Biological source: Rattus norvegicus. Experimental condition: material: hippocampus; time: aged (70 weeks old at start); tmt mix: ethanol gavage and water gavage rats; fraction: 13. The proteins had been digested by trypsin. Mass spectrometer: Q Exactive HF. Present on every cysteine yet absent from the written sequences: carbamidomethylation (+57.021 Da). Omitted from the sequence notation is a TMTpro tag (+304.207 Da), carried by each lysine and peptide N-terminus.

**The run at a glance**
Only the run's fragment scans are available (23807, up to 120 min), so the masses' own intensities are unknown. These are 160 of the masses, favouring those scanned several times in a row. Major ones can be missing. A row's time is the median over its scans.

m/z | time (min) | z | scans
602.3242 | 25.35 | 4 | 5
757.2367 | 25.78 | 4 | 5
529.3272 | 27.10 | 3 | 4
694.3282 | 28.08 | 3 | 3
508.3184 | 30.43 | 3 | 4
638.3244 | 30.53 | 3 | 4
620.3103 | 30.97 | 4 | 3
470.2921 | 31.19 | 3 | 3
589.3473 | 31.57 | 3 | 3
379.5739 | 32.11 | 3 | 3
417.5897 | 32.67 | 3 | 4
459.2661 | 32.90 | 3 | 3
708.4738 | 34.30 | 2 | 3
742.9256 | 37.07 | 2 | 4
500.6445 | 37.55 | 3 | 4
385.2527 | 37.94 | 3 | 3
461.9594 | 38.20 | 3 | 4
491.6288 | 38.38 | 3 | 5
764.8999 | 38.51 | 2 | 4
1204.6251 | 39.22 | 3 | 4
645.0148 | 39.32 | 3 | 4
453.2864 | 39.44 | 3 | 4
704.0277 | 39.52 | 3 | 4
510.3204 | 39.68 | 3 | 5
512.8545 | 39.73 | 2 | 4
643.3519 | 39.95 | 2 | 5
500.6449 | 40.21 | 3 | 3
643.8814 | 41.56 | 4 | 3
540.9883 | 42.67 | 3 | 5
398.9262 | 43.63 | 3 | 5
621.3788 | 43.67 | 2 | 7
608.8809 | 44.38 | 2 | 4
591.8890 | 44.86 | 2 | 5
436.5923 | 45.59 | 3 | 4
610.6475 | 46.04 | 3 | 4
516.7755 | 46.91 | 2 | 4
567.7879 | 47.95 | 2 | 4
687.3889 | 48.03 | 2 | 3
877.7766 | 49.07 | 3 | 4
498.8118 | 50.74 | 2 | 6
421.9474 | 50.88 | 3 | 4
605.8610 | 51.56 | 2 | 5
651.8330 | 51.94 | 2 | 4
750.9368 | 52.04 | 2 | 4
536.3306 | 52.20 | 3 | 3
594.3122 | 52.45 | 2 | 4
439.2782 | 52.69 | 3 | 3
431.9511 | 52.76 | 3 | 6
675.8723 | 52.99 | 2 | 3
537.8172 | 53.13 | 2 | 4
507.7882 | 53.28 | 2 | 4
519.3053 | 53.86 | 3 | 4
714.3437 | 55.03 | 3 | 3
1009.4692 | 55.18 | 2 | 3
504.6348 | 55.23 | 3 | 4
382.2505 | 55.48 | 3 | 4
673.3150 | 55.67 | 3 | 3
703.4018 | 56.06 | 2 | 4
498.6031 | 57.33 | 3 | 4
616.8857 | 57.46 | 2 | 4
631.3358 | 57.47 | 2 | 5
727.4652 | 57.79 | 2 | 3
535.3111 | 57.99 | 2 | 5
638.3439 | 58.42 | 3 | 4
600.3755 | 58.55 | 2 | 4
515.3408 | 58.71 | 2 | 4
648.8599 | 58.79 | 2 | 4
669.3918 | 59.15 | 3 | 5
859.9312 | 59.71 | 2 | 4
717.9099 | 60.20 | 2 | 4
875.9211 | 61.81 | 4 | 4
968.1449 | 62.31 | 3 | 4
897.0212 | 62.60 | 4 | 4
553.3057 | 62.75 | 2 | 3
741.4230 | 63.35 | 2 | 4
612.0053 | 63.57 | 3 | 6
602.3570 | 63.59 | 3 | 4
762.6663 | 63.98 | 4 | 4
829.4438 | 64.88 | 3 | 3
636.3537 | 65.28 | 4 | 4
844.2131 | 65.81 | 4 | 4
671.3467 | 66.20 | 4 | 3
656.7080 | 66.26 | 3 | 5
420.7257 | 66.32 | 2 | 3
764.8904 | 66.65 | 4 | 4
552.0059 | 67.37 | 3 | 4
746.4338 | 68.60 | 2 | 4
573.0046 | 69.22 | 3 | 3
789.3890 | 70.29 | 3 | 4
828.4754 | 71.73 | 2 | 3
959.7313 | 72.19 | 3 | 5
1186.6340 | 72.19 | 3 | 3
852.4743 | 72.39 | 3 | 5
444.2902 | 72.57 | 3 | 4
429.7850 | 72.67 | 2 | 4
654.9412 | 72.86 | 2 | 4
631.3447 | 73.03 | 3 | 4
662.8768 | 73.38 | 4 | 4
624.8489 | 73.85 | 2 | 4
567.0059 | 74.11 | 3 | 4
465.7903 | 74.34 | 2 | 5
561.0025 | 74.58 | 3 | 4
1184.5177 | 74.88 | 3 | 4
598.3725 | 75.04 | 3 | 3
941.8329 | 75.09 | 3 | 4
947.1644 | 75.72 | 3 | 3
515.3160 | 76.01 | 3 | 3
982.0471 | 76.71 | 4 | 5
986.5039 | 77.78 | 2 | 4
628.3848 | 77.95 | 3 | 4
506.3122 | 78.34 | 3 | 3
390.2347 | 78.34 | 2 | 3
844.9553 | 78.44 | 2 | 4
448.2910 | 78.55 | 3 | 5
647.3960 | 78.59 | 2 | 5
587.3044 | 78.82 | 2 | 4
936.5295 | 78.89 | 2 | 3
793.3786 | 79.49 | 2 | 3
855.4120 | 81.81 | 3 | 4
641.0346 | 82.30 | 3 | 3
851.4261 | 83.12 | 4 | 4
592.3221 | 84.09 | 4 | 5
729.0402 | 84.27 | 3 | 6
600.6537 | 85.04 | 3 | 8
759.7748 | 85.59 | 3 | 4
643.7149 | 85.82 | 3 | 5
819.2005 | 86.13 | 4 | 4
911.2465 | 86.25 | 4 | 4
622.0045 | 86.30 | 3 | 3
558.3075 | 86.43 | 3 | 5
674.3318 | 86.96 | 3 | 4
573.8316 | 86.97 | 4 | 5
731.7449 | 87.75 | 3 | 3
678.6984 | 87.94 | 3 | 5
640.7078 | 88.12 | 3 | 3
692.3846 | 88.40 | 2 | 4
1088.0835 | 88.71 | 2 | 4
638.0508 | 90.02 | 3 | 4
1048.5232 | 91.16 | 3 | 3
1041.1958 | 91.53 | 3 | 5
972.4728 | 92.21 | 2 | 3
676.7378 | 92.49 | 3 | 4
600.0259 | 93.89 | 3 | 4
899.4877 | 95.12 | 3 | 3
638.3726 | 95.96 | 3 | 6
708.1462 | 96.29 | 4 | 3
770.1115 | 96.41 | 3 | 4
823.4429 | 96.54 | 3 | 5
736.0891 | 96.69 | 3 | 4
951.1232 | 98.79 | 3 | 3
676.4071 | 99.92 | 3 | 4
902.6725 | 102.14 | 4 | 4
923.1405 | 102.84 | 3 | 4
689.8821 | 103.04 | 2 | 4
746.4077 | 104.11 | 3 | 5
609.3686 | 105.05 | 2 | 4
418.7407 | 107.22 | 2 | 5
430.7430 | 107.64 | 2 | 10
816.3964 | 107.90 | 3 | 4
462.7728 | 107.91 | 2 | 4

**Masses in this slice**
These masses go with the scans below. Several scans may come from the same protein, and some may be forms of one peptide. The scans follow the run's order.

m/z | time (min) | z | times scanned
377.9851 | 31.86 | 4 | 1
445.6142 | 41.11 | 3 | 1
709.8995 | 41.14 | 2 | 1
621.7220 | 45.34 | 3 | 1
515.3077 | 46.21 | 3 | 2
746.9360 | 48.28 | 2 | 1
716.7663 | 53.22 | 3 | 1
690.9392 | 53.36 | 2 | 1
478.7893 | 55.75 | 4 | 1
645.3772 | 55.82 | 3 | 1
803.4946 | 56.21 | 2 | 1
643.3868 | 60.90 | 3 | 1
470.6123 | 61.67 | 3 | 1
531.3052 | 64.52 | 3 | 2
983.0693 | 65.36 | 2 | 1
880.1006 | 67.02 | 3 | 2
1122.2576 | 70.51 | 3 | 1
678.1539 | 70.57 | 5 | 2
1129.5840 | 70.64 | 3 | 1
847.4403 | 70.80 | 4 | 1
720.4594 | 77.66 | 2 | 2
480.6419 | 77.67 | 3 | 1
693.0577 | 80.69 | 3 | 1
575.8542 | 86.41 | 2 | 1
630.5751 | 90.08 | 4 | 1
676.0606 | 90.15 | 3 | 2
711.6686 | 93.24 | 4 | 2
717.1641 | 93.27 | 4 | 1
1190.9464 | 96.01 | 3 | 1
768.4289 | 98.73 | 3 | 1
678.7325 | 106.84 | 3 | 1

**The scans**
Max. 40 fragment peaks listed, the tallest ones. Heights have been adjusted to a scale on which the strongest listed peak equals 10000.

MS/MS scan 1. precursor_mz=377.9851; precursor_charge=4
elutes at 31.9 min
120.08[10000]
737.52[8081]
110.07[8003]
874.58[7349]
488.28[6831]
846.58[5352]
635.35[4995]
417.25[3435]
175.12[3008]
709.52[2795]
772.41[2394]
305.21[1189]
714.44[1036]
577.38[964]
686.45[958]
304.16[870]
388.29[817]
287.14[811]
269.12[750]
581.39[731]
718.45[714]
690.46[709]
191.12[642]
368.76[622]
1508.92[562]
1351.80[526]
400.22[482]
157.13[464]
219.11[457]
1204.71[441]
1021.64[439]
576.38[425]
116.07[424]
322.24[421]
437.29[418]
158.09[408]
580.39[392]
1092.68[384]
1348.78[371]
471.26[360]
Ion assignments: 110.07 = immonium H, 120.08 = immonium F, 158.09 = y1-NH3, 175.12 = y1, 191.12 = int FA-CO, 219.11 = int FA, 287.14 = y2-NH3, 304.16 = y2, 305.21 = intact tag, 400.22 = y3-NH3, 417.25 = y3, 471.26 = y4-NH3, 488.28 = y4, 635.35 = y5, 709.52 = a1, 737.52 = b1, 772.41 = y6, 846.58 = a2, 874.58 = b2, 1021.64 = b3, 1092.68 = b4, 1508.92 = parent
Proposed sequence: KHFALER (99%)
From: Insulin receptor (Insr, P15127)

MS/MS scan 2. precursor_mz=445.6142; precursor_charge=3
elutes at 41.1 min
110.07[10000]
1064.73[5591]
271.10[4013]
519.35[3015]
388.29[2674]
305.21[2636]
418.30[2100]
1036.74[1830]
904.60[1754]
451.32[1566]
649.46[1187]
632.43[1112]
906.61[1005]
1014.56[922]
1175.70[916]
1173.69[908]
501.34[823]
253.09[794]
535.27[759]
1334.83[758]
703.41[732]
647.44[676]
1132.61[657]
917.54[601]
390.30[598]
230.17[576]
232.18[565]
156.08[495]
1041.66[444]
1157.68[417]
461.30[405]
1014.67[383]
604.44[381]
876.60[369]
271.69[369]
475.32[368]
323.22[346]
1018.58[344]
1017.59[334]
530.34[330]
Ion assignments: 305.21 = intact tag, 390.30 = a1, 418.30 = b1, 501.34 = b2-H2O, 519.35 = b2, 604.44 = a3, 632.43 = b3, 703.41 = y5, 917.54 = y7, 1334.83 = parent
Proposed sequence: LTLRCLVR (30%); none of these (70%)
From: DNA (cytosine-5)-methyltransferase 1 (Dnmt1, Q9Z330), if the peptide is right

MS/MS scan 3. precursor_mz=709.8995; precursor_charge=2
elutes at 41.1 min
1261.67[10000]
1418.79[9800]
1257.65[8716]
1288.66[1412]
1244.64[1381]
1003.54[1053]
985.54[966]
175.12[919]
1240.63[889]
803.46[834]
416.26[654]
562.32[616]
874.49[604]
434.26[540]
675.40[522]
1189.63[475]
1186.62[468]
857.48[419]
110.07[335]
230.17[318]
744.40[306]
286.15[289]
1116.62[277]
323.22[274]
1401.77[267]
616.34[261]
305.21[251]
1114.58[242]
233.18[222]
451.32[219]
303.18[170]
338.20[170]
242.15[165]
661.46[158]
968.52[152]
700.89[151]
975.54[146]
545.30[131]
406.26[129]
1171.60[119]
Ion assignments: 175.12 = y1, 286.15 = y2-NH3, 303.18 = y2, 305.21 = intact tag, 406.26 = a1, 416.26 = y3, 434.26 = b1, 545.30 = y4, 562.32 = b2, 616.34 = y5, 675.40 = b3, 700.89 = parent-H2O 2+, 744.40 = y6, 803.46 = b4, 857.48 = y7, 874.49 = b5, 968.52 = y8-NH3, 975.54 = a6, 985.54 = y8, 1003.54 = b6, 1116.62 = b7, 1418.79 = parent
Proposed sequence: EQLQAEIQR (99%)
From: Janus kinase and microtubule interacting protein 3 (Jakmip3, D3ZXX4)

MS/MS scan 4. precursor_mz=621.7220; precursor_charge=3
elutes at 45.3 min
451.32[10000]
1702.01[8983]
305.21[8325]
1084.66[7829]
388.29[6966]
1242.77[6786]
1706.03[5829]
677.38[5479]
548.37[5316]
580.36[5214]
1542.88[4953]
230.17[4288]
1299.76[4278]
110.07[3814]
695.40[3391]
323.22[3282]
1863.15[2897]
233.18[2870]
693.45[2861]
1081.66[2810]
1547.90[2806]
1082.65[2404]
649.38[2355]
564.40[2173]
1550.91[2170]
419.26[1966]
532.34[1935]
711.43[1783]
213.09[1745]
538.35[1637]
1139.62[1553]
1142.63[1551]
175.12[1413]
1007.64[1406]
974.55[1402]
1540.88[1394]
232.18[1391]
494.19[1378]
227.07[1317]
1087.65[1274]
Ion assignments: 305.21 = intact tag, 451.32 = y1, 564.40 = y2, 693.45 = y3, 1007.64 = b4, 1299.76 = b6, 1863.15 = parent
Proposed sequence: KGVNYEIK (90%)
From: Roundabout homolog 1 (Robo1, O55005)

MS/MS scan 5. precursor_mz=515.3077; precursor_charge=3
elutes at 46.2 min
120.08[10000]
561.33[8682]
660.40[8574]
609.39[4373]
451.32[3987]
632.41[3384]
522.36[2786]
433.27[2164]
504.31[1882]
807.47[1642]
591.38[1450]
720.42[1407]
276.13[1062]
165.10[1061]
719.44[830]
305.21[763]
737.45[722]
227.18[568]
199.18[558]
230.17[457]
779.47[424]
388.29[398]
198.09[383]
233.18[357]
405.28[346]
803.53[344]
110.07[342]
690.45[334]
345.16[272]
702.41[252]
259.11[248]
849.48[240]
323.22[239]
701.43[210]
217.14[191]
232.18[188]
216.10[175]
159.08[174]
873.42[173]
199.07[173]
Ion assignments: 120.08 = immonium F, 159.08 = int SA, 198.09 = int QS-H2O, 216.10 = int QS, 276.13 = int FQ, 305.21 = intact tag, 405.28 = a1, 433.27 = b1, 451.32 = y1, 504.31 = b2, 522.36 = y2, 561.33 = b3, 591.38 = y3-H2O, 609.39 = y3, 632.41 = a4, 660.40 = b4, 719.44 = y4-H2O, 720.42 = y4-NH3, 737.45 = y4, 779.47 = a5, 807.47 = b5
Proposed sequence: QAGVFQSAK (99%)
From: Cytochrome c oxidase subunit 6C-2 (Cox6c2, P11951)

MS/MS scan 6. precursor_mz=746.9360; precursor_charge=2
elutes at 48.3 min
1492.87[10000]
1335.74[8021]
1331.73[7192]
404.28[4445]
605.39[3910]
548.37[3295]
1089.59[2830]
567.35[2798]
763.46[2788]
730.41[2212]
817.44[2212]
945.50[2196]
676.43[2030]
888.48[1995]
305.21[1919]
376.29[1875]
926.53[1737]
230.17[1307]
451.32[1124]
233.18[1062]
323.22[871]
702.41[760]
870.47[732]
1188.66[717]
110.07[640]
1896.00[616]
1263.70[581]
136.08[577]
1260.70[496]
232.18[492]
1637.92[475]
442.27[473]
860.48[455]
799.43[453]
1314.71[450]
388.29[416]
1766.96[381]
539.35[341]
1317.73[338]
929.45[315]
Ion assignments: 136.08 = immonium Y, 305.21 = intact tag, 376.29 = a1, 404.28 = b1, 451.32 = y1, 539.35 = a2, 548.37 = y2, 567.35 = b2, 605.39 = y3, 676.43 = y4, 702.41 = a3, 730.41 = b3, 763.46 = y5, 799.43 = b4-H2O, 817.44 = b4, 860.48 = a5, 870.47 = b5-H2O, 888.48 = b5, 926.53 = y6, 945.50 = b6, 1089.59 = y7, 1492.87 = parent
Proposed sequence: VYYSAGPK (99%)
From: Thymidine phosphorylase (Sco2, A0A8I5ZWG1)

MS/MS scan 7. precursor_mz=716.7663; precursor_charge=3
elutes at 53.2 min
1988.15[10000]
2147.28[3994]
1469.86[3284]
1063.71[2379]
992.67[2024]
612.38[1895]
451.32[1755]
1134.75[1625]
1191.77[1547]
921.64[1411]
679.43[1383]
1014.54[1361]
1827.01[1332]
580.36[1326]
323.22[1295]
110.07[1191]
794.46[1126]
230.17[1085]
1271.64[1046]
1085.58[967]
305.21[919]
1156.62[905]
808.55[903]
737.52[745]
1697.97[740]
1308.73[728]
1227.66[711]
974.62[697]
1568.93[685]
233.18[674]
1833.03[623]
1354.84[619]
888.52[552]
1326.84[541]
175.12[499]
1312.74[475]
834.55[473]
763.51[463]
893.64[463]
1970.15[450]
Ion assignments: 305.21 = intact tag, 451.32 = y1, 580.36 = y2, 679.43 = y3, 737.52 = b1, 794.46 = y4, 808.55 = b2, 893.64 = a3, 921.64 = b3, 992.67 = b4, 1014.54 = y6, 1063.71 = b5, 1085.58 = y7, 1134.75 = b6, 1156.62 = y8, 1191.77 = b7, 1227.66 = y9, 1326.84 = a8, 1354.84 = b8, 1469.86 = b9, 1568.93 = b10, 1697.97 = b11
Proposed sequence: KALAAAGYDVEK (99%)
From: Histone H1.4 (H1-4, P15865) (or a close relative)

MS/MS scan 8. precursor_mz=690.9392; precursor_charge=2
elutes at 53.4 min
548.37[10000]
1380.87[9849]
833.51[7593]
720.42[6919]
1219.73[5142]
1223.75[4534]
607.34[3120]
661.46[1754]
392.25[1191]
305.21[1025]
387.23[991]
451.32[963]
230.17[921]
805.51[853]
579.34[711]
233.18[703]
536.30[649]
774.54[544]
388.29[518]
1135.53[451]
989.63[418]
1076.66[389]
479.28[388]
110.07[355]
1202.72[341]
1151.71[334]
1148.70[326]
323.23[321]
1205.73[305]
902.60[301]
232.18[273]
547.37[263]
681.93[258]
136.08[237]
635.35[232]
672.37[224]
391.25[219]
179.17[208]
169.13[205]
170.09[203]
Ion assignments: 305.21 = intact tag, 392.25 = b1, 451.32 = y1, 479.28 = b2, 536.30 = b3, 548.37 = y2, 579.34 = a4, 607.34 = b4, 661.46 = y3, 681.93 = parent-H2O 2+, 720.42 = b5, 774.54 = y4, 805.51 = a6, 833.51 = b6, 902.60 = y6, 989.63 = y7, 1380.87 = parent
Proposed sequence: SSGALLPK (99%)
From: Cytochrome c oxidase subunit 6C-2 (Cox6c2, P11951) (or a close relative)

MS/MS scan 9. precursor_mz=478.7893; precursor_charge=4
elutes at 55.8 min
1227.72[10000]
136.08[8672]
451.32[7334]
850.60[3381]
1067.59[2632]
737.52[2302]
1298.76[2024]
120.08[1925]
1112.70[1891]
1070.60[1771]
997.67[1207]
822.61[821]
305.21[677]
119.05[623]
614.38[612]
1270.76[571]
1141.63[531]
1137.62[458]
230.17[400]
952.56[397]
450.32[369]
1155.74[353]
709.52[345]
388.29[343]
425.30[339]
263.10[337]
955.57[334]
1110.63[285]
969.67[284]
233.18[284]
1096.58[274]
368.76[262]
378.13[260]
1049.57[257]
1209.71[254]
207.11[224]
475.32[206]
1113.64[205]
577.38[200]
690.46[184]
Ion assignments: 120.08 = immonium F, 136.08 = immonium Y, 263.10 = int FD, 305.21 = intact tag, 378.13 = int FDD, 451.32 = y1, 614.38 = y2, 709.52 = a1, 737.52 = b1, 822.61 = a2, 850.60 = b2, 969.67 = a3, 997.67 = b3, 1112.70 = b4, 1209.71 = b5-H2O, 1227.72 = b5, 1270.76 = a6, 1298.76 = b6
Proposed sequence: KIFDDAYK (99%)
From: Vesicle-fusing ATPase (Nsf, Q9QUL6)

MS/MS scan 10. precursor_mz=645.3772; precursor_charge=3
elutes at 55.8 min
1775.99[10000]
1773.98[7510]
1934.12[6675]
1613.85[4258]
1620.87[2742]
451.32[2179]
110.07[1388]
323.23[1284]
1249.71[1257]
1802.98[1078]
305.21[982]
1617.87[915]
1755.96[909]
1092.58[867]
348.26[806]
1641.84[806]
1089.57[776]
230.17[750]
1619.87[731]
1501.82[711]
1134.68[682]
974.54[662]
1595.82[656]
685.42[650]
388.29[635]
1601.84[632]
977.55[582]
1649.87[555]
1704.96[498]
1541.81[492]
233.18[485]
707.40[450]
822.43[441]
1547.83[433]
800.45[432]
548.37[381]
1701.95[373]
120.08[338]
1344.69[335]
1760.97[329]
Ion assignments: 120.08 = immonium F, 305.21 = intact tag, 451.32 = y1, 685.42 = y3, 800.45 = y4, 1134.68 = b4, 1249.71 = b5, 1934.12 = parent
Proposed sequence: KIFDDAYK with a sodium ion in place of a proton (+21.982 Da) (unlocalised) (40%); none of these (60%)
From: Vesicle-fusing ATPase (Nsf, Q9QUL6), if the peptide is right

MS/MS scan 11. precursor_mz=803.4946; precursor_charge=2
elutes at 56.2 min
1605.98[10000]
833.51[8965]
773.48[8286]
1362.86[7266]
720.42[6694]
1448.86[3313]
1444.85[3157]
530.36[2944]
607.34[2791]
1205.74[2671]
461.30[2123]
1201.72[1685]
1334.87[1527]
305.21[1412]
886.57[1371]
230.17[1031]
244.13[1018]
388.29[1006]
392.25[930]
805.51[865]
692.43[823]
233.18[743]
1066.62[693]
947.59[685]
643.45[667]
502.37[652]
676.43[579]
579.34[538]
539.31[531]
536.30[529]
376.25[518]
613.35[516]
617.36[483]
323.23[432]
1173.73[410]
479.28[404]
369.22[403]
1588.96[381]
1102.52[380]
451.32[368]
Compared with scan 8, the neutral mass is about 225.11 Da heavier. The peaks in common include that scan's b1, b2, b3, b4, b5 and b6. Moved by the same mass: scan 8's y1 to 676.43 (y3 here), y2 to 773.48 (y4 here), y3 to 886.57 (y5 here).
Ion assignments: 244.13 = y2, 305.21 = intact tag, 392.25 = b1, 479.28 = b2, 502.37 = int PK-CO, 530.36 = int PK, 536.30 = b3, 579.34 = a4, 607.34 = b4, 643.45 = int LPK, 676.43 = y3, 692.43 = a5, 720.42 = b5, 773.48 = y4, 805.51 = a6, 833.51 = b6, 886.57 = y5, 1334.87 = a8, 1362.86 = b8, 1605.98 = parent
Proposed sequence: SSGALLPKPQ (99%)
From: Cytochrome c oxidase subunit 6C-2 (Cox6c2, P11951) (or a close relative)

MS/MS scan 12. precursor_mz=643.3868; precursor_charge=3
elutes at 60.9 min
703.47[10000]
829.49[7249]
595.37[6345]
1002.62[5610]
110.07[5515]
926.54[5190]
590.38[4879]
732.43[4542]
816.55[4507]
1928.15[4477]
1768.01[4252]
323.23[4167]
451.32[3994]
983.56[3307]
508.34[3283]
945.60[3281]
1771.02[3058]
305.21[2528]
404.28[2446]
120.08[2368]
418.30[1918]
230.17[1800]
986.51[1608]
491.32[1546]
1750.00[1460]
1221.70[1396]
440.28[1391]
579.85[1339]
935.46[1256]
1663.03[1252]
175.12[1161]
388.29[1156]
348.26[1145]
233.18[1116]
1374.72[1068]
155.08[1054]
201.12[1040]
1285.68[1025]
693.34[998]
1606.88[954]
Ion assignments: 110.07 = immonium H, 155.08 = int GP, 305.21 = intact tag, 404.28 = b1, 451.32 = y1, 491.32 = b2, 508.34 = y2, 590.38 = b3, 595.37 = y3, 703.47 = b4, 732.43 = y4, 816.55 = b5, 829.49 = y5, 926.54 = y6, 945.60 = b6, 983.56 = y7, 1002.62 = b7, 1928.15 = parent
Proposed sequence: VSVLLEGPPHSGK (99%)
From: Vesicle-fusing ATPase (Nsf, Q9QUL6)

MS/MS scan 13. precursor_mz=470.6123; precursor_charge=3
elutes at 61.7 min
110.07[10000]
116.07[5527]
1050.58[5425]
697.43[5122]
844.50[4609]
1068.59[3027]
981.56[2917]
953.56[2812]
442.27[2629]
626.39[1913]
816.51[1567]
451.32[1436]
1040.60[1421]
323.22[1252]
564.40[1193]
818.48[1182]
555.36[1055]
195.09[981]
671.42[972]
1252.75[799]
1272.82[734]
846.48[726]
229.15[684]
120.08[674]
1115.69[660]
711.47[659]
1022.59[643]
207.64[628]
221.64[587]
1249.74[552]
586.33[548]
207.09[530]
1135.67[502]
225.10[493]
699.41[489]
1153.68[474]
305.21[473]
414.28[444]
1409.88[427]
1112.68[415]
Ion assignments: 110.07 = immonium H, 116.07 = y1, 120.08 = immonium F, 207.09 = int HS-H2O, 221.64 = b1 2+, 225.10 = int HS, 229.15 = y2, 305.21 = intact tag, 414.28 = a1, 442.27 = b1, 555.36 = b2, 626.39 = b3, 697.43 = b4, 816.51 = a5, 844.50 = b5, 953.56 = a6, 981.56 = b6, 1040.60 = a7, 1050.58 = b7-H2O, 1068.59 = b7
Proposed sequence: HIAAFHSILP (99%)
From: Thymidine phosphorylase (Sco2, A0A8I5ZWG1)

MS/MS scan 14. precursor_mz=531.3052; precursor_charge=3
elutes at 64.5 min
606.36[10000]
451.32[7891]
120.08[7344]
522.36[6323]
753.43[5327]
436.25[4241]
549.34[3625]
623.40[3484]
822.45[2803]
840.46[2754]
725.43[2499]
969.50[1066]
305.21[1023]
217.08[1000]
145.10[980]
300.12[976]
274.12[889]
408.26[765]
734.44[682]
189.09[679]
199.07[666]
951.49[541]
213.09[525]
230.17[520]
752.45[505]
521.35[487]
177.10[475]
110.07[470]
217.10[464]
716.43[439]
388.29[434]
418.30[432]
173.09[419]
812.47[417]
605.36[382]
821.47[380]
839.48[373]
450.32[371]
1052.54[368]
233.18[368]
Ion assignments: 120.08 = immonium F, 145.10 = int TA-CO, 173.09 = int TA, 189.09 = int SE-CO, 199.07 = int SE-H2O, 217.08 = int SE, 305.21 = intact tag, 408.26 = a1, 436.25 = b1, 451.32 = y1, 521.35 = a2, 522.36 = y2, 549.34 = b2, 606.36 = b3, 623.40 = y3, 725.43 = a4, 734.44 = y4-H2O, 752.45 = y4, 753.43 = b4, 812.47 = a5, 821.47 = y5-H2O, 822.45 = b5-H2O, 839.48 = y5, 840.46 = b5, 951.49 = b6-H2O, 969.50 = b6, 1052.54 = b7-H2O
Proposed sequence: MIGFSETAK (99%)
From: Vesicle-fusing ATPase (Nsf, Q9QUL6)

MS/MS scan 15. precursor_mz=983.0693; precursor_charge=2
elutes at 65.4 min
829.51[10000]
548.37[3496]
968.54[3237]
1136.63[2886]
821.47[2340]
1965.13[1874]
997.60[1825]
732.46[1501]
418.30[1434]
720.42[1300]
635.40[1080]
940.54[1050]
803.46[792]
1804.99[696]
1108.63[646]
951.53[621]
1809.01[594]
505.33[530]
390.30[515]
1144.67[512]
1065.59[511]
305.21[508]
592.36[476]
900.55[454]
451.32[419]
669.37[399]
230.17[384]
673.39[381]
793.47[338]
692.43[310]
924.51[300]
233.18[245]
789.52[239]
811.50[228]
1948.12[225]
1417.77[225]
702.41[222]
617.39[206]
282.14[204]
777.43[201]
Ion assignments: 282.14 = int PPS, 305.21 = intact tag, 390.30 = a1, 418.30 = b1, 451.32 = y1, 505.33 = b2, 548.37 = y2, 592.36 = b3, 617.39 = y3-H2O, 635.40 = y3, 692.43 = a4, 702.41 = b4-H2O, 720.42 = b4, 732.46 = y4, 793.47 = a5, 803.46 = b5-H2O, 811.50 = y5-H2O, 821.47 = b5, 829.51 = y5, 900.55 = y6, 940.54 = a6, 968.54 = b6, 997.60 = y7, 1065.59 = b7, 1108.63 = a8, 1136.63 = b8, 1144.67 = y8, 1417.77 = b11, 1965.13 = parent
Proposed sequence: ISSQTFPAPPSPK (99%)
From: ATP synthase F(0) complex subunit 8 (Mt-atp8, P11608)

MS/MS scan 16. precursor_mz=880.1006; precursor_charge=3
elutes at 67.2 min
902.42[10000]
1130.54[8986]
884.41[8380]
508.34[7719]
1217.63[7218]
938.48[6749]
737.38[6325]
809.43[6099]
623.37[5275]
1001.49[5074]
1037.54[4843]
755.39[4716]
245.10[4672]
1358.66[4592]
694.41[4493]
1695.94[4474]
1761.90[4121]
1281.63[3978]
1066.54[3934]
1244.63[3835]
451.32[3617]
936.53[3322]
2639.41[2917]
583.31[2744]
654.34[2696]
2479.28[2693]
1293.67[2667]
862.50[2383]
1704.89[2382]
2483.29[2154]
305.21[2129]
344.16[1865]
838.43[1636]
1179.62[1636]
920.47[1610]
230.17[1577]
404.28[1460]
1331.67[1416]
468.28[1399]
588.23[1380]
Ion assignments: 245.10 = int PM(ox), 305.21 = intact tag, 344.16 = int PM(ox)V, 451.32 = y1, 468.28 = b1, 508.34 = y2, 583.31 = b2, 588.23 = int PM(ox)VED, 623.37 = y3, 654.34 = b3, 694.41 = y4, 737.38 = b4-H2O, 755.39 = b4, 809.43 = y5, 838.43 = b5-CH4SO, 884.41 = b5-H2O, 902.42 = b5, 920.47 = y6-H2O, 938.48 = y6, 1001.49 = b6, 1037.54 = y7, 1066.54 = b7-CH4SO, 1130.54 = b7, 1179.62 = b8-CH4SO, 1217.63 = y9-CH4SO, 1281.63 = y9, 1293.67 = b9-CH4SO, 1331.67 = y10-CH4SO
Proposed sequence: YDATM(ox)VEINPM(ox)VEDADGK (99%)
From: Succinate--CoA ligase [ADP-forming] subunit beta, mitochondrial (Sucla2, F1LM47)

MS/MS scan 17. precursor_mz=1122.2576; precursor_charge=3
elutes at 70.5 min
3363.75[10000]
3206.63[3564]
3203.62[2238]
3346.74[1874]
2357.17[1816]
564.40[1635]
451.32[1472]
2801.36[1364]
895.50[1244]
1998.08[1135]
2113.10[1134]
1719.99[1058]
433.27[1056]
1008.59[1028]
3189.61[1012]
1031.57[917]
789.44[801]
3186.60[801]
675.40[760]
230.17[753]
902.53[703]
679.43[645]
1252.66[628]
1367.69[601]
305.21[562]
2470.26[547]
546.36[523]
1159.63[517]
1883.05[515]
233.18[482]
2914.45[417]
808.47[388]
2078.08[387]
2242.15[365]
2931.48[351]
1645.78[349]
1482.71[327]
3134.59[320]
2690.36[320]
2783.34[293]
Ion assignments: 305.21 = intact tag, 433.27 = b1, 451.32 = y1, 546.36 = b2, 564.40 = y2, 675.40 = b3, 679.43 = y3, 789.44 = b4, 808.47 = y4, 895.50 = y5, 902.53 = b5, 1008.59 = y6, 1031.57 = b6, 1159.63 = b7, 1252.66 = y8, 1367.69 = y9, 1482.71 = y10, 1645.78 = y11, 1719.99 = b9, 1883.05 = b10, 1998.08 = b11, 2078.08 = y12, 2113.10 = b12, 2242.15 = b13, 2357.17 = b14, 2470.26 = b15, 2690.36 = y17, 2783.34 = b18-H2O, 2801.36 = b18, 2914.45 = b19
Proposed sequence: QLENLEQQKYDDEDISEDIK (99%)
From: V-type proton ATPase subunit H (Atp6v1h, A0A0G2K9J2)

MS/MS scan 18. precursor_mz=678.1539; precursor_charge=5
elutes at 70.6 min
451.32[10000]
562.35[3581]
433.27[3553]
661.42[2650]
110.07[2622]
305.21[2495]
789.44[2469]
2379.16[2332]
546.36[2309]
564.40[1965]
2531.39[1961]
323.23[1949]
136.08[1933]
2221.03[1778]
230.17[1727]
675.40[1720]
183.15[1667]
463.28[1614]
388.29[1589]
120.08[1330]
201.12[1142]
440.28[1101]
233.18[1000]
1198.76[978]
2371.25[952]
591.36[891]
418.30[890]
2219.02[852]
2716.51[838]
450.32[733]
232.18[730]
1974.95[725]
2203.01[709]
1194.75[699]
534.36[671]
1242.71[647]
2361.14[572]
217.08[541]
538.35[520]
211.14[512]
Ion assignments: 136.08 = immonium Y, 201.12 = int IS, 217.08 = int SE, 305.21 = intact tag, 433.27 = b1, 451.32 = y1, 546.36 = b2, 564.40 = y2, 661.42 = y3-H2O, 675.40 = b3, 789.44 = b4, 2361.14 = b14-H2O, 2379.16 = b14
Proposed sequence: QLENLEQQKYDDEDISEDIK + a sodium ion in place of a proton (+21.982 Da) (site open) (40%); none of these (60%)
From: V-type proton ATPase subunit H (Atp6v1h, A0A0G2K9J2), if the peptide is right

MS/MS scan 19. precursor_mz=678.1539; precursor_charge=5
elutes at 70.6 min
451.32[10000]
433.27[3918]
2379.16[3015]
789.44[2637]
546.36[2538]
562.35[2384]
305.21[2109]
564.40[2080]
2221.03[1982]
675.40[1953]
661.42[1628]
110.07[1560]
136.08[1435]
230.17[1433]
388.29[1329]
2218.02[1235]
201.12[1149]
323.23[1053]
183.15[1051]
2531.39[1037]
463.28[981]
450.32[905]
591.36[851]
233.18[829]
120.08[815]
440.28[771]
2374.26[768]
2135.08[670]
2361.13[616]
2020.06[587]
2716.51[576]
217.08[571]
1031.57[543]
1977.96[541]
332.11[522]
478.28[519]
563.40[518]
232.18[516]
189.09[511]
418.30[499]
Compared with scan 17, the neutral mass is about 21.98 Da heavier. The peaks in common include scan 17's b1, b2, b3, b4, b6, y1 and y2. Shifted by that mass: that scan's b11 to 2020.06, b12 to 2135.08, b14 to 2379.16.
Ion assignments: 136.08 = immonium Y, 189.09 = int SE-CO, 201.12 = int IS, 217.08 = int SE, 305.21 = intact tag, 332.11 = int SED, 433.27 = b1, 451.32 = y1, 546.36 = b2, 564.40 = y2, 661.42 = y3-H2O, 675.40 = b3, 789.44 = b4, 1031.57 = b6, 2020.06 = b11, 2135.08 = b12, 2361.13 = b14-H2O, 2379.16 = b14
Proposed sequence: QLENLEQQKYDDEDISEDIK + a sodium ion in place of a proton (+21.982 Da) (site open) (90%)
From: V-type proton ATPase subunit H (Atp6v1h, A0A0G2K9J2)

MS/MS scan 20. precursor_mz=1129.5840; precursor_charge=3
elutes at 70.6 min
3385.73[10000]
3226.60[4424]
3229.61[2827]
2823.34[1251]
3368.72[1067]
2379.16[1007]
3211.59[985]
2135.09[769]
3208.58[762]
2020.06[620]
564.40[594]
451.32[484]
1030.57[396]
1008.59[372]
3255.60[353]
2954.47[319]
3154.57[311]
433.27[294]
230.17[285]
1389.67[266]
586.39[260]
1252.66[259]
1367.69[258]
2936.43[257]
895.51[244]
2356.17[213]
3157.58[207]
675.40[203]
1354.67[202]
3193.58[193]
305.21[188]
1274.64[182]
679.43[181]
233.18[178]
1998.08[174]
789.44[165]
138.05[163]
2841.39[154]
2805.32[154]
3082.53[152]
The same neutral mass as scan 19, in a different charge state and at about the same time. A modification may sit on another residue here, which would move the fragments between the two sites. Recurring here: scan 19's b1, b3, b4, b11, b12, b14, y1 and y2.
Ion assignments: 305.21 = intact tag, 433.27 = b1, 451.32 = y1, 564.40 = y2, 675.40 = b3, 679.43 = y3, 789.44 = b4, 895.51 = y5, 1008.59 = y6, 1252.66 = y8, 1354.67 = b17 2+, 1367.69 = y9, 2020.06 = b11, 2135.09 = b12, 2379.16 = b14, 2805.32 = b18-H2O, 2823.34 = b18, 2841.39 = y18, 2936.43 = b19, 2954.47 = y19
Proposed sequence: QLENLEQQKYDDEDISEDIK + a sodium ion in place of a proton (+21.982 Da) (site open) (90%)
From: V-type proton ATPase subunit H (Atp6v1h, A0A0G2K9J2)

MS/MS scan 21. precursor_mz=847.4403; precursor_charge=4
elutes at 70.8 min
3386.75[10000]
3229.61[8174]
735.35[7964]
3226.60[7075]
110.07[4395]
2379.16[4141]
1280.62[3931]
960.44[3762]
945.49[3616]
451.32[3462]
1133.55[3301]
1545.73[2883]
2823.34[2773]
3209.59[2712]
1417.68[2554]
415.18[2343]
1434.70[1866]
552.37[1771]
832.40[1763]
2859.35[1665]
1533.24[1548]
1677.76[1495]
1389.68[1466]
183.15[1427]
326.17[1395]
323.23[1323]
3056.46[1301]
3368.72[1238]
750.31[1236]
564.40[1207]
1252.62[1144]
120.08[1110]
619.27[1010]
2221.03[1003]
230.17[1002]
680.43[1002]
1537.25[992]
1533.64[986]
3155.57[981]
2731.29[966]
Ion assignments: -
Proposed sequence: no peptide assigned

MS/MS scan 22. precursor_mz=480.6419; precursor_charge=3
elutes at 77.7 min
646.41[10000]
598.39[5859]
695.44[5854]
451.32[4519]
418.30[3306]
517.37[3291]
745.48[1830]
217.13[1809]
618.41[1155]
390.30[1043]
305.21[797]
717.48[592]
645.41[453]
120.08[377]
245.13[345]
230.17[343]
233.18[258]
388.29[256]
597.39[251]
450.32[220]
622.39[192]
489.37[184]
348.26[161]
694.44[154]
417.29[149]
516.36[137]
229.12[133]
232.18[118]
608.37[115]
Ion assignments: 120.08 = immonium F, 217.13 = int PF-CO, 229.12 = int VE, 245.13 = int PF, 305.21 = intact tag, 390.30 = a1, 418.30 = b1, 451.32 = y1, 489.37 = a2, 517.37 = b2, 598.39 = y2, 618.41 = a3, 646.41 = b3, 695.44 = y3, 717.48 = a4, 745.48 = b4
Proposed sequence: IVEVPFK (99%)
From: GMP reductase (Gmpr2, A0A0G2JX25)

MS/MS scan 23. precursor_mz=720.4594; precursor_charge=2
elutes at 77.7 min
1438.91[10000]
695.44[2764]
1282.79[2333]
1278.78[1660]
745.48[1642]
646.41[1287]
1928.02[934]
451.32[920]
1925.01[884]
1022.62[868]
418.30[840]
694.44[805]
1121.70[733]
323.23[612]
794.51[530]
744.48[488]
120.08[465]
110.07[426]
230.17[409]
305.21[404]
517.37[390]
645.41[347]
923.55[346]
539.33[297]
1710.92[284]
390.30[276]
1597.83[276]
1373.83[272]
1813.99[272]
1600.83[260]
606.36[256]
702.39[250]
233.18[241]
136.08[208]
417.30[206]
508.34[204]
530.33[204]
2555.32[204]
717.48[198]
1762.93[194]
Same neutral mass as scan 22, at another charge and at about the same time. Shared peaks include scan 22's b1, b2, b3, b4, y1 and y3.
Ion assignments: 120.08 = immonium F, 305.21 = intact tag, 390.30 = a1, 418.30 = b1, 451.32 = y1, 517.37 = b2, 646.41 = b3, 695.44 = y3, 717.48 = a4, 745.48 = b4, 794.51 = y4, 923.55 = y5, 1022.62 = y6
Proposed sequence: IVEVPFK (98%)
From: GMP reductase (Gmpr2, A0A0G2JX25)

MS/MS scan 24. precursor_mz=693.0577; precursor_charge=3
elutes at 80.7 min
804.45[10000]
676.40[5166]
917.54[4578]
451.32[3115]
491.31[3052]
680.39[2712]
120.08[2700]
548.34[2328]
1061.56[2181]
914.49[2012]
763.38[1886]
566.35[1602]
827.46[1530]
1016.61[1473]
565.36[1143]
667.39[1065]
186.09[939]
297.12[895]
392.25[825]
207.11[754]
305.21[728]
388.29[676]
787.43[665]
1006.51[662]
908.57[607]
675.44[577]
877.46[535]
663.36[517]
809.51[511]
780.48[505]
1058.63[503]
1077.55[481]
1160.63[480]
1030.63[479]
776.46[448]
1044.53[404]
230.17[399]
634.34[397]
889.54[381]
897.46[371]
Ion assignments: 120.08 = immonium F, 186.09 = int GQ, 305.21 = intact tag, 392.25 = b1, 451.32 = y1, 491.31 = b2, 548.34 = b3, 566.35 = y2, 663.36 = y3-NH3, 676.40 = b4, 680.39 = y3, 776.46 = a5, 787.43 = b5-NH3, 804.45 = b5, 827.46 = y4, 889.54 = a6, 897.46 = y5-NH3, 914.49 = y5, 917.54 = b6, 1016.61 = b7, 1044.53 = y6-NH3, 1061.56 = y6, 1160.63 = y7
Proposed sequence: SVGQQLVFSFNDK (99%)
From: Vesicle-fusing ATPase (Nsf, Q9QUL6)

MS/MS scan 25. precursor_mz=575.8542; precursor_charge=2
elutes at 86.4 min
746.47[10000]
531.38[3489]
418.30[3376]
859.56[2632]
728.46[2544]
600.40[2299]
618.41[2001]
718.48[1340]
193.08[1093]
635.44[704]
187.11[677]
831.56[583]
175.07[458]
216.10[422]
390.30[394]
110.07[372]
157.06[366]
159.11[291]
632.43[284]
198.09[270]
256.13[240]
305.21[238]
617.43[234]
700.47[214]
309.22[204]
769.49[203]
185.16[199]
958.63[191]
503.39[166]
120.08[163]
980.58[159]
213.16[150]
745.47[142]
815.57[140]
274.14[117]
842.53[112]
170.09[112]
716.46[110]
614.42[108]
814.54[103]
Ion assignments: 159.11 = int VS-CO, 175.07 = y2-H2O, 185.16 = int IV-CO, 187.11 = int VS, 193.08 = y2, 198.09 = int SQ-H2O, 213.16 = int IV, 216.10 = int SQ, 274.14 = y3-H2O, 305.21 = intact tag, 390.30 = a1, 418.30 = b1, 503.39 = a2, 531.38 = b2, 600.40 = b3-H2O, 618.41 = b3, 718.48 = a4, 728.46 = b4-H2O, 746.47 = b4, 831.56 = a5, 842.53 = b5-NH3, 859.56 = b5, 958.63 = b6
Proposed sequence: LISQIVSS (99%)
From: Tubulin alpha-1B chain (Tuba1b, Q6P9V9) (or a close relative)

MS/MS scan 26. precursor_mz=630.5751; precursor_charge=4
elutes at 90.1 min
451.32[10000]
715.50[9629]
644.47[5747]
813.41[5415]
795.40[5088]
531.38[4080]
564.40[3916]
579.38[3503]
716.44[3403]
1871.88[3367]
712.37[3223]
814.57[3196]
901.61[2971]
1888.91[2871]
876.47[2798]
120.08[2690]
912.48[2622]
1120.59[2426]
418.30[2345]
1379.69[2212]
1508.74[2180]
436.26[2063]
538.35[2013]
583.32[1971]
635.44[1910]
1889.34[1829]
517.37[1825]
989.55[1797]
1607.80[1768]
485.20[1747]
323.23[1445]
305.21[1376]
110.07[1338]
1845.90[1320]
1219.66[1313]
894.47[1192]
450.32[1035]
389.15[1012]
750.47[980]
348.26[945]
Ion assignments: 110.07 = immonium H, 120.08 = immonium F, 305.21 = intact tag, 389.15 = int VEC, 436.26 = b1, 451.32 = y1, 579.38 = y3, 583.32 = b2, 712.37 = b3, 716.44 = y4, 795.40 = b4-H2O, 813.41 = b4, 876.47 = y5, 894.47 = b5-H2O, 912.48 = b5, 989.55 = y6, 1120.59 = y7, 1219.66 = y8, 1379.69 = y9, 1508.74 = y10, 1607.80 = y11
Proposed sequence: MFETVVECVMLCHGAK (99%)
From: Long-chain-fatty-acid--CoA ligase 1 (Acsl1, P18163)

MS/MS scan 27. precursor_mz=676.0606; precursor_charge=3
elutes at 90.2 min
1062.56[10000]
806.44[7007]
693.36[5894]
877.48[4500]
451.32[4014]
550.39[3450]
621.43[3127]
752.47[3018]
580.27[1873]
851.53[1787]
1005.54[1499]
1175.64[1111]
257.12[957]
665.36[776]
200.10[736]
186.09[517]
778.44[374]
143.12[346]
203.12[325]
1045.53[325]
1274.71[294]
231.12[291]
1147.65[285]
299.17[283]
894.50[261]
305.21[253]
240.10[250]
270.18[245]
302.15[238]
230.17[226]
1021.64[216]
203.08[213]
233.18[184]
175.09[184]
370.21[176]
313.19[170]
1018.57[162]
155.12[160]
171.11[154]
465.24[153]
Ion assignments: 143.12 = int GI-CO, 171.11 = int GI, 175.09 = int MA-CO, 186.09 = int QG, 200.10 = int AQ, 203.08 = int MA, 203.12 = int VM-CO, 231.12 = int VM, 257.12 = int AQG, 299.17 = int QGI, 302.15 = int VMA, 305.21 = intact tag, 313.19 = int IAQ, 370.21 = int IAQG, 451.32 = y1, 465.24 = b1, 550.39 = y2, 580.27 = b2, 621.43 = y3, 665.36 = a3, 693.36 = b3, 752.47 = y4, 778.44 = a4, 806.44 = b4, 851.53 = y5, 877.48 = b5, 1005.54 = b6, 1021.64 = y7, 1045.53 = b7-NH3, 1062.56 = b7, 1147.65 = a8, 1175.64 = b8, 1274.71 = b9
Proposed sequence: CDIIAQGIVMAVK (99%)
From: Succinate--CoA ligase [ADP-forming] subunit beta, mitochondrial (Sucla2, F1LM47)

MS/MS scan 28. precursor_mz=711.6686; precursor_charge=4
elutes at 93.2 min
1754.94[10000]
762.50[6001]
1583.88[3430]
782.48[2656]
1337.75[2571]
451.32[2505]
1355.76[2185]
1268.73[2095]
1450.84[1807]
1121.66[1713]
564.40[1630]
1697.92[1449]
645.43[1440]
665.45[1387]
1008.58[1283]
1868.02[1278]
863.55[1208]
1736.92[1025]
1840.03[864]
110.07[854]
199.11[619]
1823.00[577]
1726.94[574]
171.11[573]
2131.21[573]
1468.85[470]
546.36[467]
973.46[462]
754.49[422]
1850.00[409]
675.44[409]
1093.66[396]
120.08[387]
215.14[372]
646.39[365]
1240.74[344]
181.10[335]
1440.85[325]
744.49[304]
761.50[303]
Ion assignments: 110.07 = immonium H, 120.08 = immonium F, 171.11 = int AV, 181.10 = int TP-H2O, 199.11 = int TP, 215.14 = int LT, 451.32 = y1, 546.36 = b3, 564.40 = y2, 645.43 = b4, 665.45 = y3, 744.49 = y4-H2O, 754.49 = a5, 762.50 = y4, 782.48 = b5, 863.55 = y5, 1008.58 = b7, 1093.66 = a8, 1121.66 = b8, 1240.74 = a9, 1268.73 = b9, 1337.75 = b10-H2O, 1355.76 = b10, 1440.85 = a11, 1450.84 = b11-H2O, 1468.85 = b11, 1583.88 = b12, 1697.92 = b13, 1726.94 = a14, 1736.92 = b14-H2O, 1754.94 = b14, 1840.03 = a15, 1850.00 = b15-H2O, 1868.02 = b15
Proposed sequence: GIAVHPELFSIDNGLLTPTLK (99%)
From: Long-chain-fatty-acid--CoA ligase 1 (Acsl1, P18163)

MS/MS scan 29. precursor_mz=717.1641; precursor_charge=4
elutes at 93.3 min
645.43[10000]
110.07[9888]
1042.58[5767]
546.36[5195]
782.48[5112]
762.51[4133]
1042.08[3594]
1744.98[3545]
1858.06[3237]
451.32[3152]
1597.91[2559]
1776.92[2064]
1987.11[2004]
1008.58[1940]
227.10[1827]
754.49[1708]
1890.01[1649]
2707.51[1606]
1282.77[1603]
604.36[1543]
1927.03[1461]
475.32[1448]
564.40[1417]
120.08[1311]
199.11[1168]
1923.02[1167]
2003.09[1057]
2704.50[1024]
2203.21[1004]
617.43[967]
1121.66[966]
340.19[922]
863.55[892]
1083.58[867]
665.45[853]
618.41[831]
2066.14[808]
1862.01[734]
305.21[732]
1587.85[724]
Compared with scan 28, this peptide measures about 21.98 Da heavier. Recurring here: that scan's b5, b7, b8, y1, y2, y3, y4 and y5. Moved by the same mass: that scan's b14 to 1776.92, b15 to 1890.01.
Ion assignments: 110.07 = immonium H, 120.08 = immonium F, 199.11 = int TP, 227.10 = int PE, 305.21 = intact tag, 340.19 = int PEL, 451.32 = y1, 475.32 = b2, 546.36 = b3, 564.40 = y2, 617.43 = a4, 645.43 = b4, 665.45 = y3, 754.49 = a5, 762.51 = y4, 782.48 = b5, 863.55 = y5, 1008.58 = b7, 1042.58 = y16 2+, 1121.66 = b8, 1587.85 = b12-H2O, 1597.91 = y12, 1744.98 = y13, 1776.92 = b14, 1858.06 = y14, 1862.01 = a15, 1890.01 = b15, 1987.11 = y15, 2003.09 = b16, 2066.14 = y16-H2O, 2203.21 = y17-H2O
Proposed sequence: GIAVHPELFSIDNGLLTPTLK and a sodium ion in place of a proton (+21.982 Da), position not fixed by the fragments (90%)
From: Long-chain-fatty-acid--CoA ligase 1 (Acsl1, P18163)

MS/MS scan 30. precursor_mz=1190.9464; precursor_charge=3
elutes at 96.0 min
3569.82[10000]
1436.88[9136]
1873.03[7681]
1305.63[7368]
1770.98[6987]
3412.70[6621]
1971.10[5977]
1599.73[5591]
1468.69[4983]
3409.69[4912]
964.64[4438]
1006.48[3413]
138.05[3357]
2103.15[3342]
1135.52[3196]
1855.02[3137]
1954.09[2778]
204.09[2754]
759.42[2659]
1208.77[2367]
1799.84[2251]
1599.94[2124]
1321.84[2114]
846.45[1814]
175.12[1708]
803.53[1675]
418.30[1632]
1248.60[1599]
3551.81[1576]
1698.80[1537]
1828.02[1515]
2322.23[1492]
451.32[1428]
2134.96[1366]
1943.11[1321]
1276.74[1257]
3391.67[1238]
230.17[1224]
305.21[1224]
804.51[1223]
Ion assignments: 175.12 = y1, 305.21 = intact tag, 418.30 = b1, 759.42 = y6, 846.45 = y7, 964.64 = b3, 1006.48 = y8, 1135.52 = y9, 1208.77 = b5, 1248.60 = y10, 1305.63 = y11, 1321.84 = b6, 1436.88 = b7, 1468.69 = y12, 1599.73 = y13, 1599.94 = b8, 1698.80 = y14, 1799.84 = y15, 1855.02 = b11-H2O, 1873.03 = b11, 1954.09 = b12-H2O, 2103.15 = b13, 2134.96 = y18
Proposed sequence: LNKPFLDYGDTVMYGLECSPSTWIR (99%)
From: Proton-coupled amino acid transporter 1 (Slc36a1, Q924A5)

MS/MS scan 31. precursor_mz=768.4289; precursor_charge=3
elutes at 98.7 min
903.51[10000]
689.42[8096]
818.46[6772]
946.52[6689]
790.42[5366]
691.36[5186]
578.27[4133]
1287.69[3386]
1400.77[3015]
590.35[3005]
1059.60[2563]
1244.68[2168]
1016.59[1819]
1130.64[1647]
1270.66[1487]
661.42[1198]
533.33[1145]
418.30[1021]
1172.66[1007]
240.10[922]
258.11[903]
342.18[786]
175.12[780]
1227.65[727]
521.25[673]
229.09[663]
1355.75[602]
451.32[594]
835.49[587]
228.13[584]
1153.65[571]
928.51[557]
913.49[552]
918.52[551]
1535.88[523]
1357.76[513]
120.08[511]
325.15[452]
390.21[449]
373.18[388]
Ion assignments: 175.12 = y1, 228.13 = int LN, 229.09 = int NN, 240.10 = int EQ-H2O, 258.11 = int EQ, 342.18 = int LNN, 373.18 = y3-NH3, 390.21 = y3, 418.30 = b1, 521.25 = y4, 533.33 = b2, 578.27 = y5, 590.35 = b3, 661.42 = a4, 689.42 = b4, 691.36 = y6, 790.42 = y7, 818.46 = b5, 903.51 = y8, 918.52 = a6, 928.51 = b6-H2O, 946.52 = b6, 1016.59 = y9, 1059.60 = b7, 1130.64 = y10, 1227.65 = y11-NH3, 1244.68 = y11, 1270.66 = b9-NH3, 1287.69 = b9, 1357.76 = y12, 1400.77 = b10
Proposed sequence: IDGVEQLNNILVIGMTNR (99%)
From: Vesicle-fusing ATPase (Nsf, Q9QUL6)

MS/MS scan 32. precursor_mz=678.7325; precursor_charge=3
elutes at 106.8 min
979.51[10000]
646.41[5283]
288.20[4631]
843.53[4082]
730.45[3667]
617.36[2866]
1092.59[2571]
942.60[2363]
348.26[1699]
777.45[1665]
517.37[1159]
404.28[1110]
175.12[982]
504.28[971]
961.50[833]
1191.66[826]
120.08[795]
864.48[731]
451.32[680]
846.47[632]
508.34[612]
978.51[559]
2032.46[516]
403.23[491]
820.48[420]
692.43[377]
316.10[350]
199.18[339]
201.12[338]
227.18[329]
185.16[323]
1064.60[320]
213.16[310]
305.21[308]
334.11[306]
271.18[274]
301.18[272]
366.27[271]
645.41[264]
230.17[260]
Ion assignments: 175.12 = y1, 185.16 = int IV-CO, 199.18 = int LL-CO, 213.16 = int IV, 227.18 = int LL, 271.18 = y2-NH3, 288.20 = y2, 305.21 = intact tag, 316.10 = int MSD-H2O, 334.11 = int MSD, 403.23 = y3, 404.28 = b1, 504.28 = y4, 517.37 = b2, 617.36 = y5, 646.41 = b3, 730.45 = y6, 777.45 = b4, 843.53 = y7, 846.47 = b5-H2O, 864.48 = b5, 942.60 = y8, 961.50 = b6-H2O, 979.51 = b6, 1064.60 = a7, 1092.59 = b7, 1191.66 = b8
Proposed sequence: VLEMSDIVLLITDIR (99%)
From: Guanine nucleotide-binding protein-like 1 (Gnl1, Q6MG06)

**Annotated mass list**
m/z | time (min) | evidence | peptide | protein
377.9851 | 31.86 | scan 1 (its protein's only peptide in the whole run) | KHFALER | Insr (rests on one peptide)
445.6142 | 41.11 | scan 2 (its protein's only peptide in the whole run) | LTLRCLVR (only a guess) | Dnmt1, if the peptide is right (rests on one peptide)
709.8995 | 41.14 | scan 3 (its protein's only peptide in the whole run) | EQLQAEIQR | Jakmip3 (rests on one peptide)
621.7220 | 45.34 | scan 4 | KGVNYEIK | Robo1
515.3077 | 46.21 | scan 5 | QAGVFQSAK | Cox6c2
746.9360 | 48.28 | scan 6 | VYYSAGPK | Sco2
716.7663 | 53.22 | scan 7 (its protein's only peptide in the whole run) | KALAAAGYDVEK | H1-4 (or a close relative) (rests on one peptide)
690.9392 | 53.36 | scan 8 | SSGALLPK | Cox6c2 (or a close relative)
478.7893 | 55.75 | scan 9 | KIFDDAYK | Nsf
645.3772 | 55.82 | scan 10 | KIFDDAYK, carrying a sodium ion in place of a proton (+21.982 Da) at an undetermined site (only a guess) | Nsf, if the peptide is right
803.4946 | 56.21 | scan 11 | SSGALLPKPQ | Cox6c2 (or a close relative)
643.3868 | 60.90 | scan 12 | VSVLLEGPPHSGK | Nsf
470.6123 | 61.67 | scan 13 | HIAAFHSILP | Sco2
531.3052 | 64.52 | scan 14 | MIGFSETAK | Nsf
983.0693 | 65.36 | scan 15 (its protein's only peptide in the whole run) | ISSQTFPAPPSPK | Mt-atp8 (rests on one peptide)
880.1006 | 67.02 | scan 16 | YDATM(ox)VEINPM(ox)VEDADGK | Sucla2
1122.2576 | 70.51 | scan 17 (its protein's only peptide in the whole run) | QLENLEQQKYDDEDISEDIK | Atp6v1h (rests on one peptide)
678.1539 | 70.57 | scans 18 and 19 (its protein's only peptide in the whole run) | QLENLEQQKYDDEDISEDIK with a sodium ion in place of a proton (+21.982 Da); the site is not settled | Atp6v1h (rests on one peptide)
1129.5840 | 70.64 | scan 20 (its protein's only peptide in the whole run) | QLENLEQQKYDDEDISEDIK, carrying a sodium ion in place of a proton (+21.982 Da) at an undetermined site | Atp6v1h (rests on one peptide)
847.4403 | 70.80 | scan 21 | unlabelled | -
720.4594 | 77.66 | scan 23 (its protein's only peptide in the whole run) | IVEVPFK | Gmpr2 (rests on one peptide)
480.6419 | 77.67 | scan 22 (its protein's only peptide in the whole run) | IVEVPFK | Gmpr2 (rests on one peptide)
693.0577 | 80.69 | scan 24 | SVGQQLVFSFNDK | Nsf
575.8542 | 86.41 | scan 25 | LISQIVSS | Tuba1b (or a close relative)
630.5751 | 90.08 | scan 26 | MFETVVECVMLCHGAK | Acsl1
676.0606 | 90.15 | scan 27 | CDIIAQGIVMAVK | Sucla2
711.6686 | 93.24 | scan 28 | GIAVHPELFSIDNGLLTPTLK | Acsl1
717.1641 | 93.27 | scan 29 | GIAVHPELFSIDNGLLTPTLK, carrying a sodium ion in place of a proton (+21.982 Da) at an undetermined site | Acsl1
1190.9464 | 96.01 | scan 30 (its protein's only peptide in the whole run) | LNKPFLDYGDTVMYGLECSPSTWIR | Slc36a1 (rests on one peptide)
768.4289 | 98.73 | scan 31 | IDGVEQLNNILVIGMTNR | Nsf
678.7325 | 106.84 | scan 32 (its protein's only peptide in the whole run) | VLEMSDIVLLITDIR | Gnl1 (rests on one peptide)

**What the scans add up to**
- Scans 5, 8 and 11: 3 peptides of Cytochrome c oxidase subunit 6C-2 (Cox6c2, P11951). These scans cover residues 2-11 and 68-76 of its 76 residues. 2 of the peptides could also come from a close relative.
- Scans 6 and 13: 2 peptides of Thymidine phosphorylase (Sco2, A0A8I5ZWG1). These scans cover residues 199-206 and 249-258 of its 258 residues.
- Scans 9, 12, 14, 24 and 31: 5 peptides of Vesicle-fusing ATPase (Nsf, Q9QUL6). These scans cover residues 131-143, 358-375, 537-549, 573-581 and 587-594 of its 744 residues. Scan 10 may belong here too.
- Scans 16 and 27: 2 peptides of Succinate--CoA ligase [ADP-forming] subunit beta, mitochondrial (Sucla2, F1LM47). These scans cover residues 235-252 and 369-381 of its 448 residues.
- Scans 26, 28 and 29: 2 peptides of Long-chain-fatty-acid--CoA ligase 1 (Acsl1, P18163). These scans cover residues 326-341 and 656-676 of its 699 residues.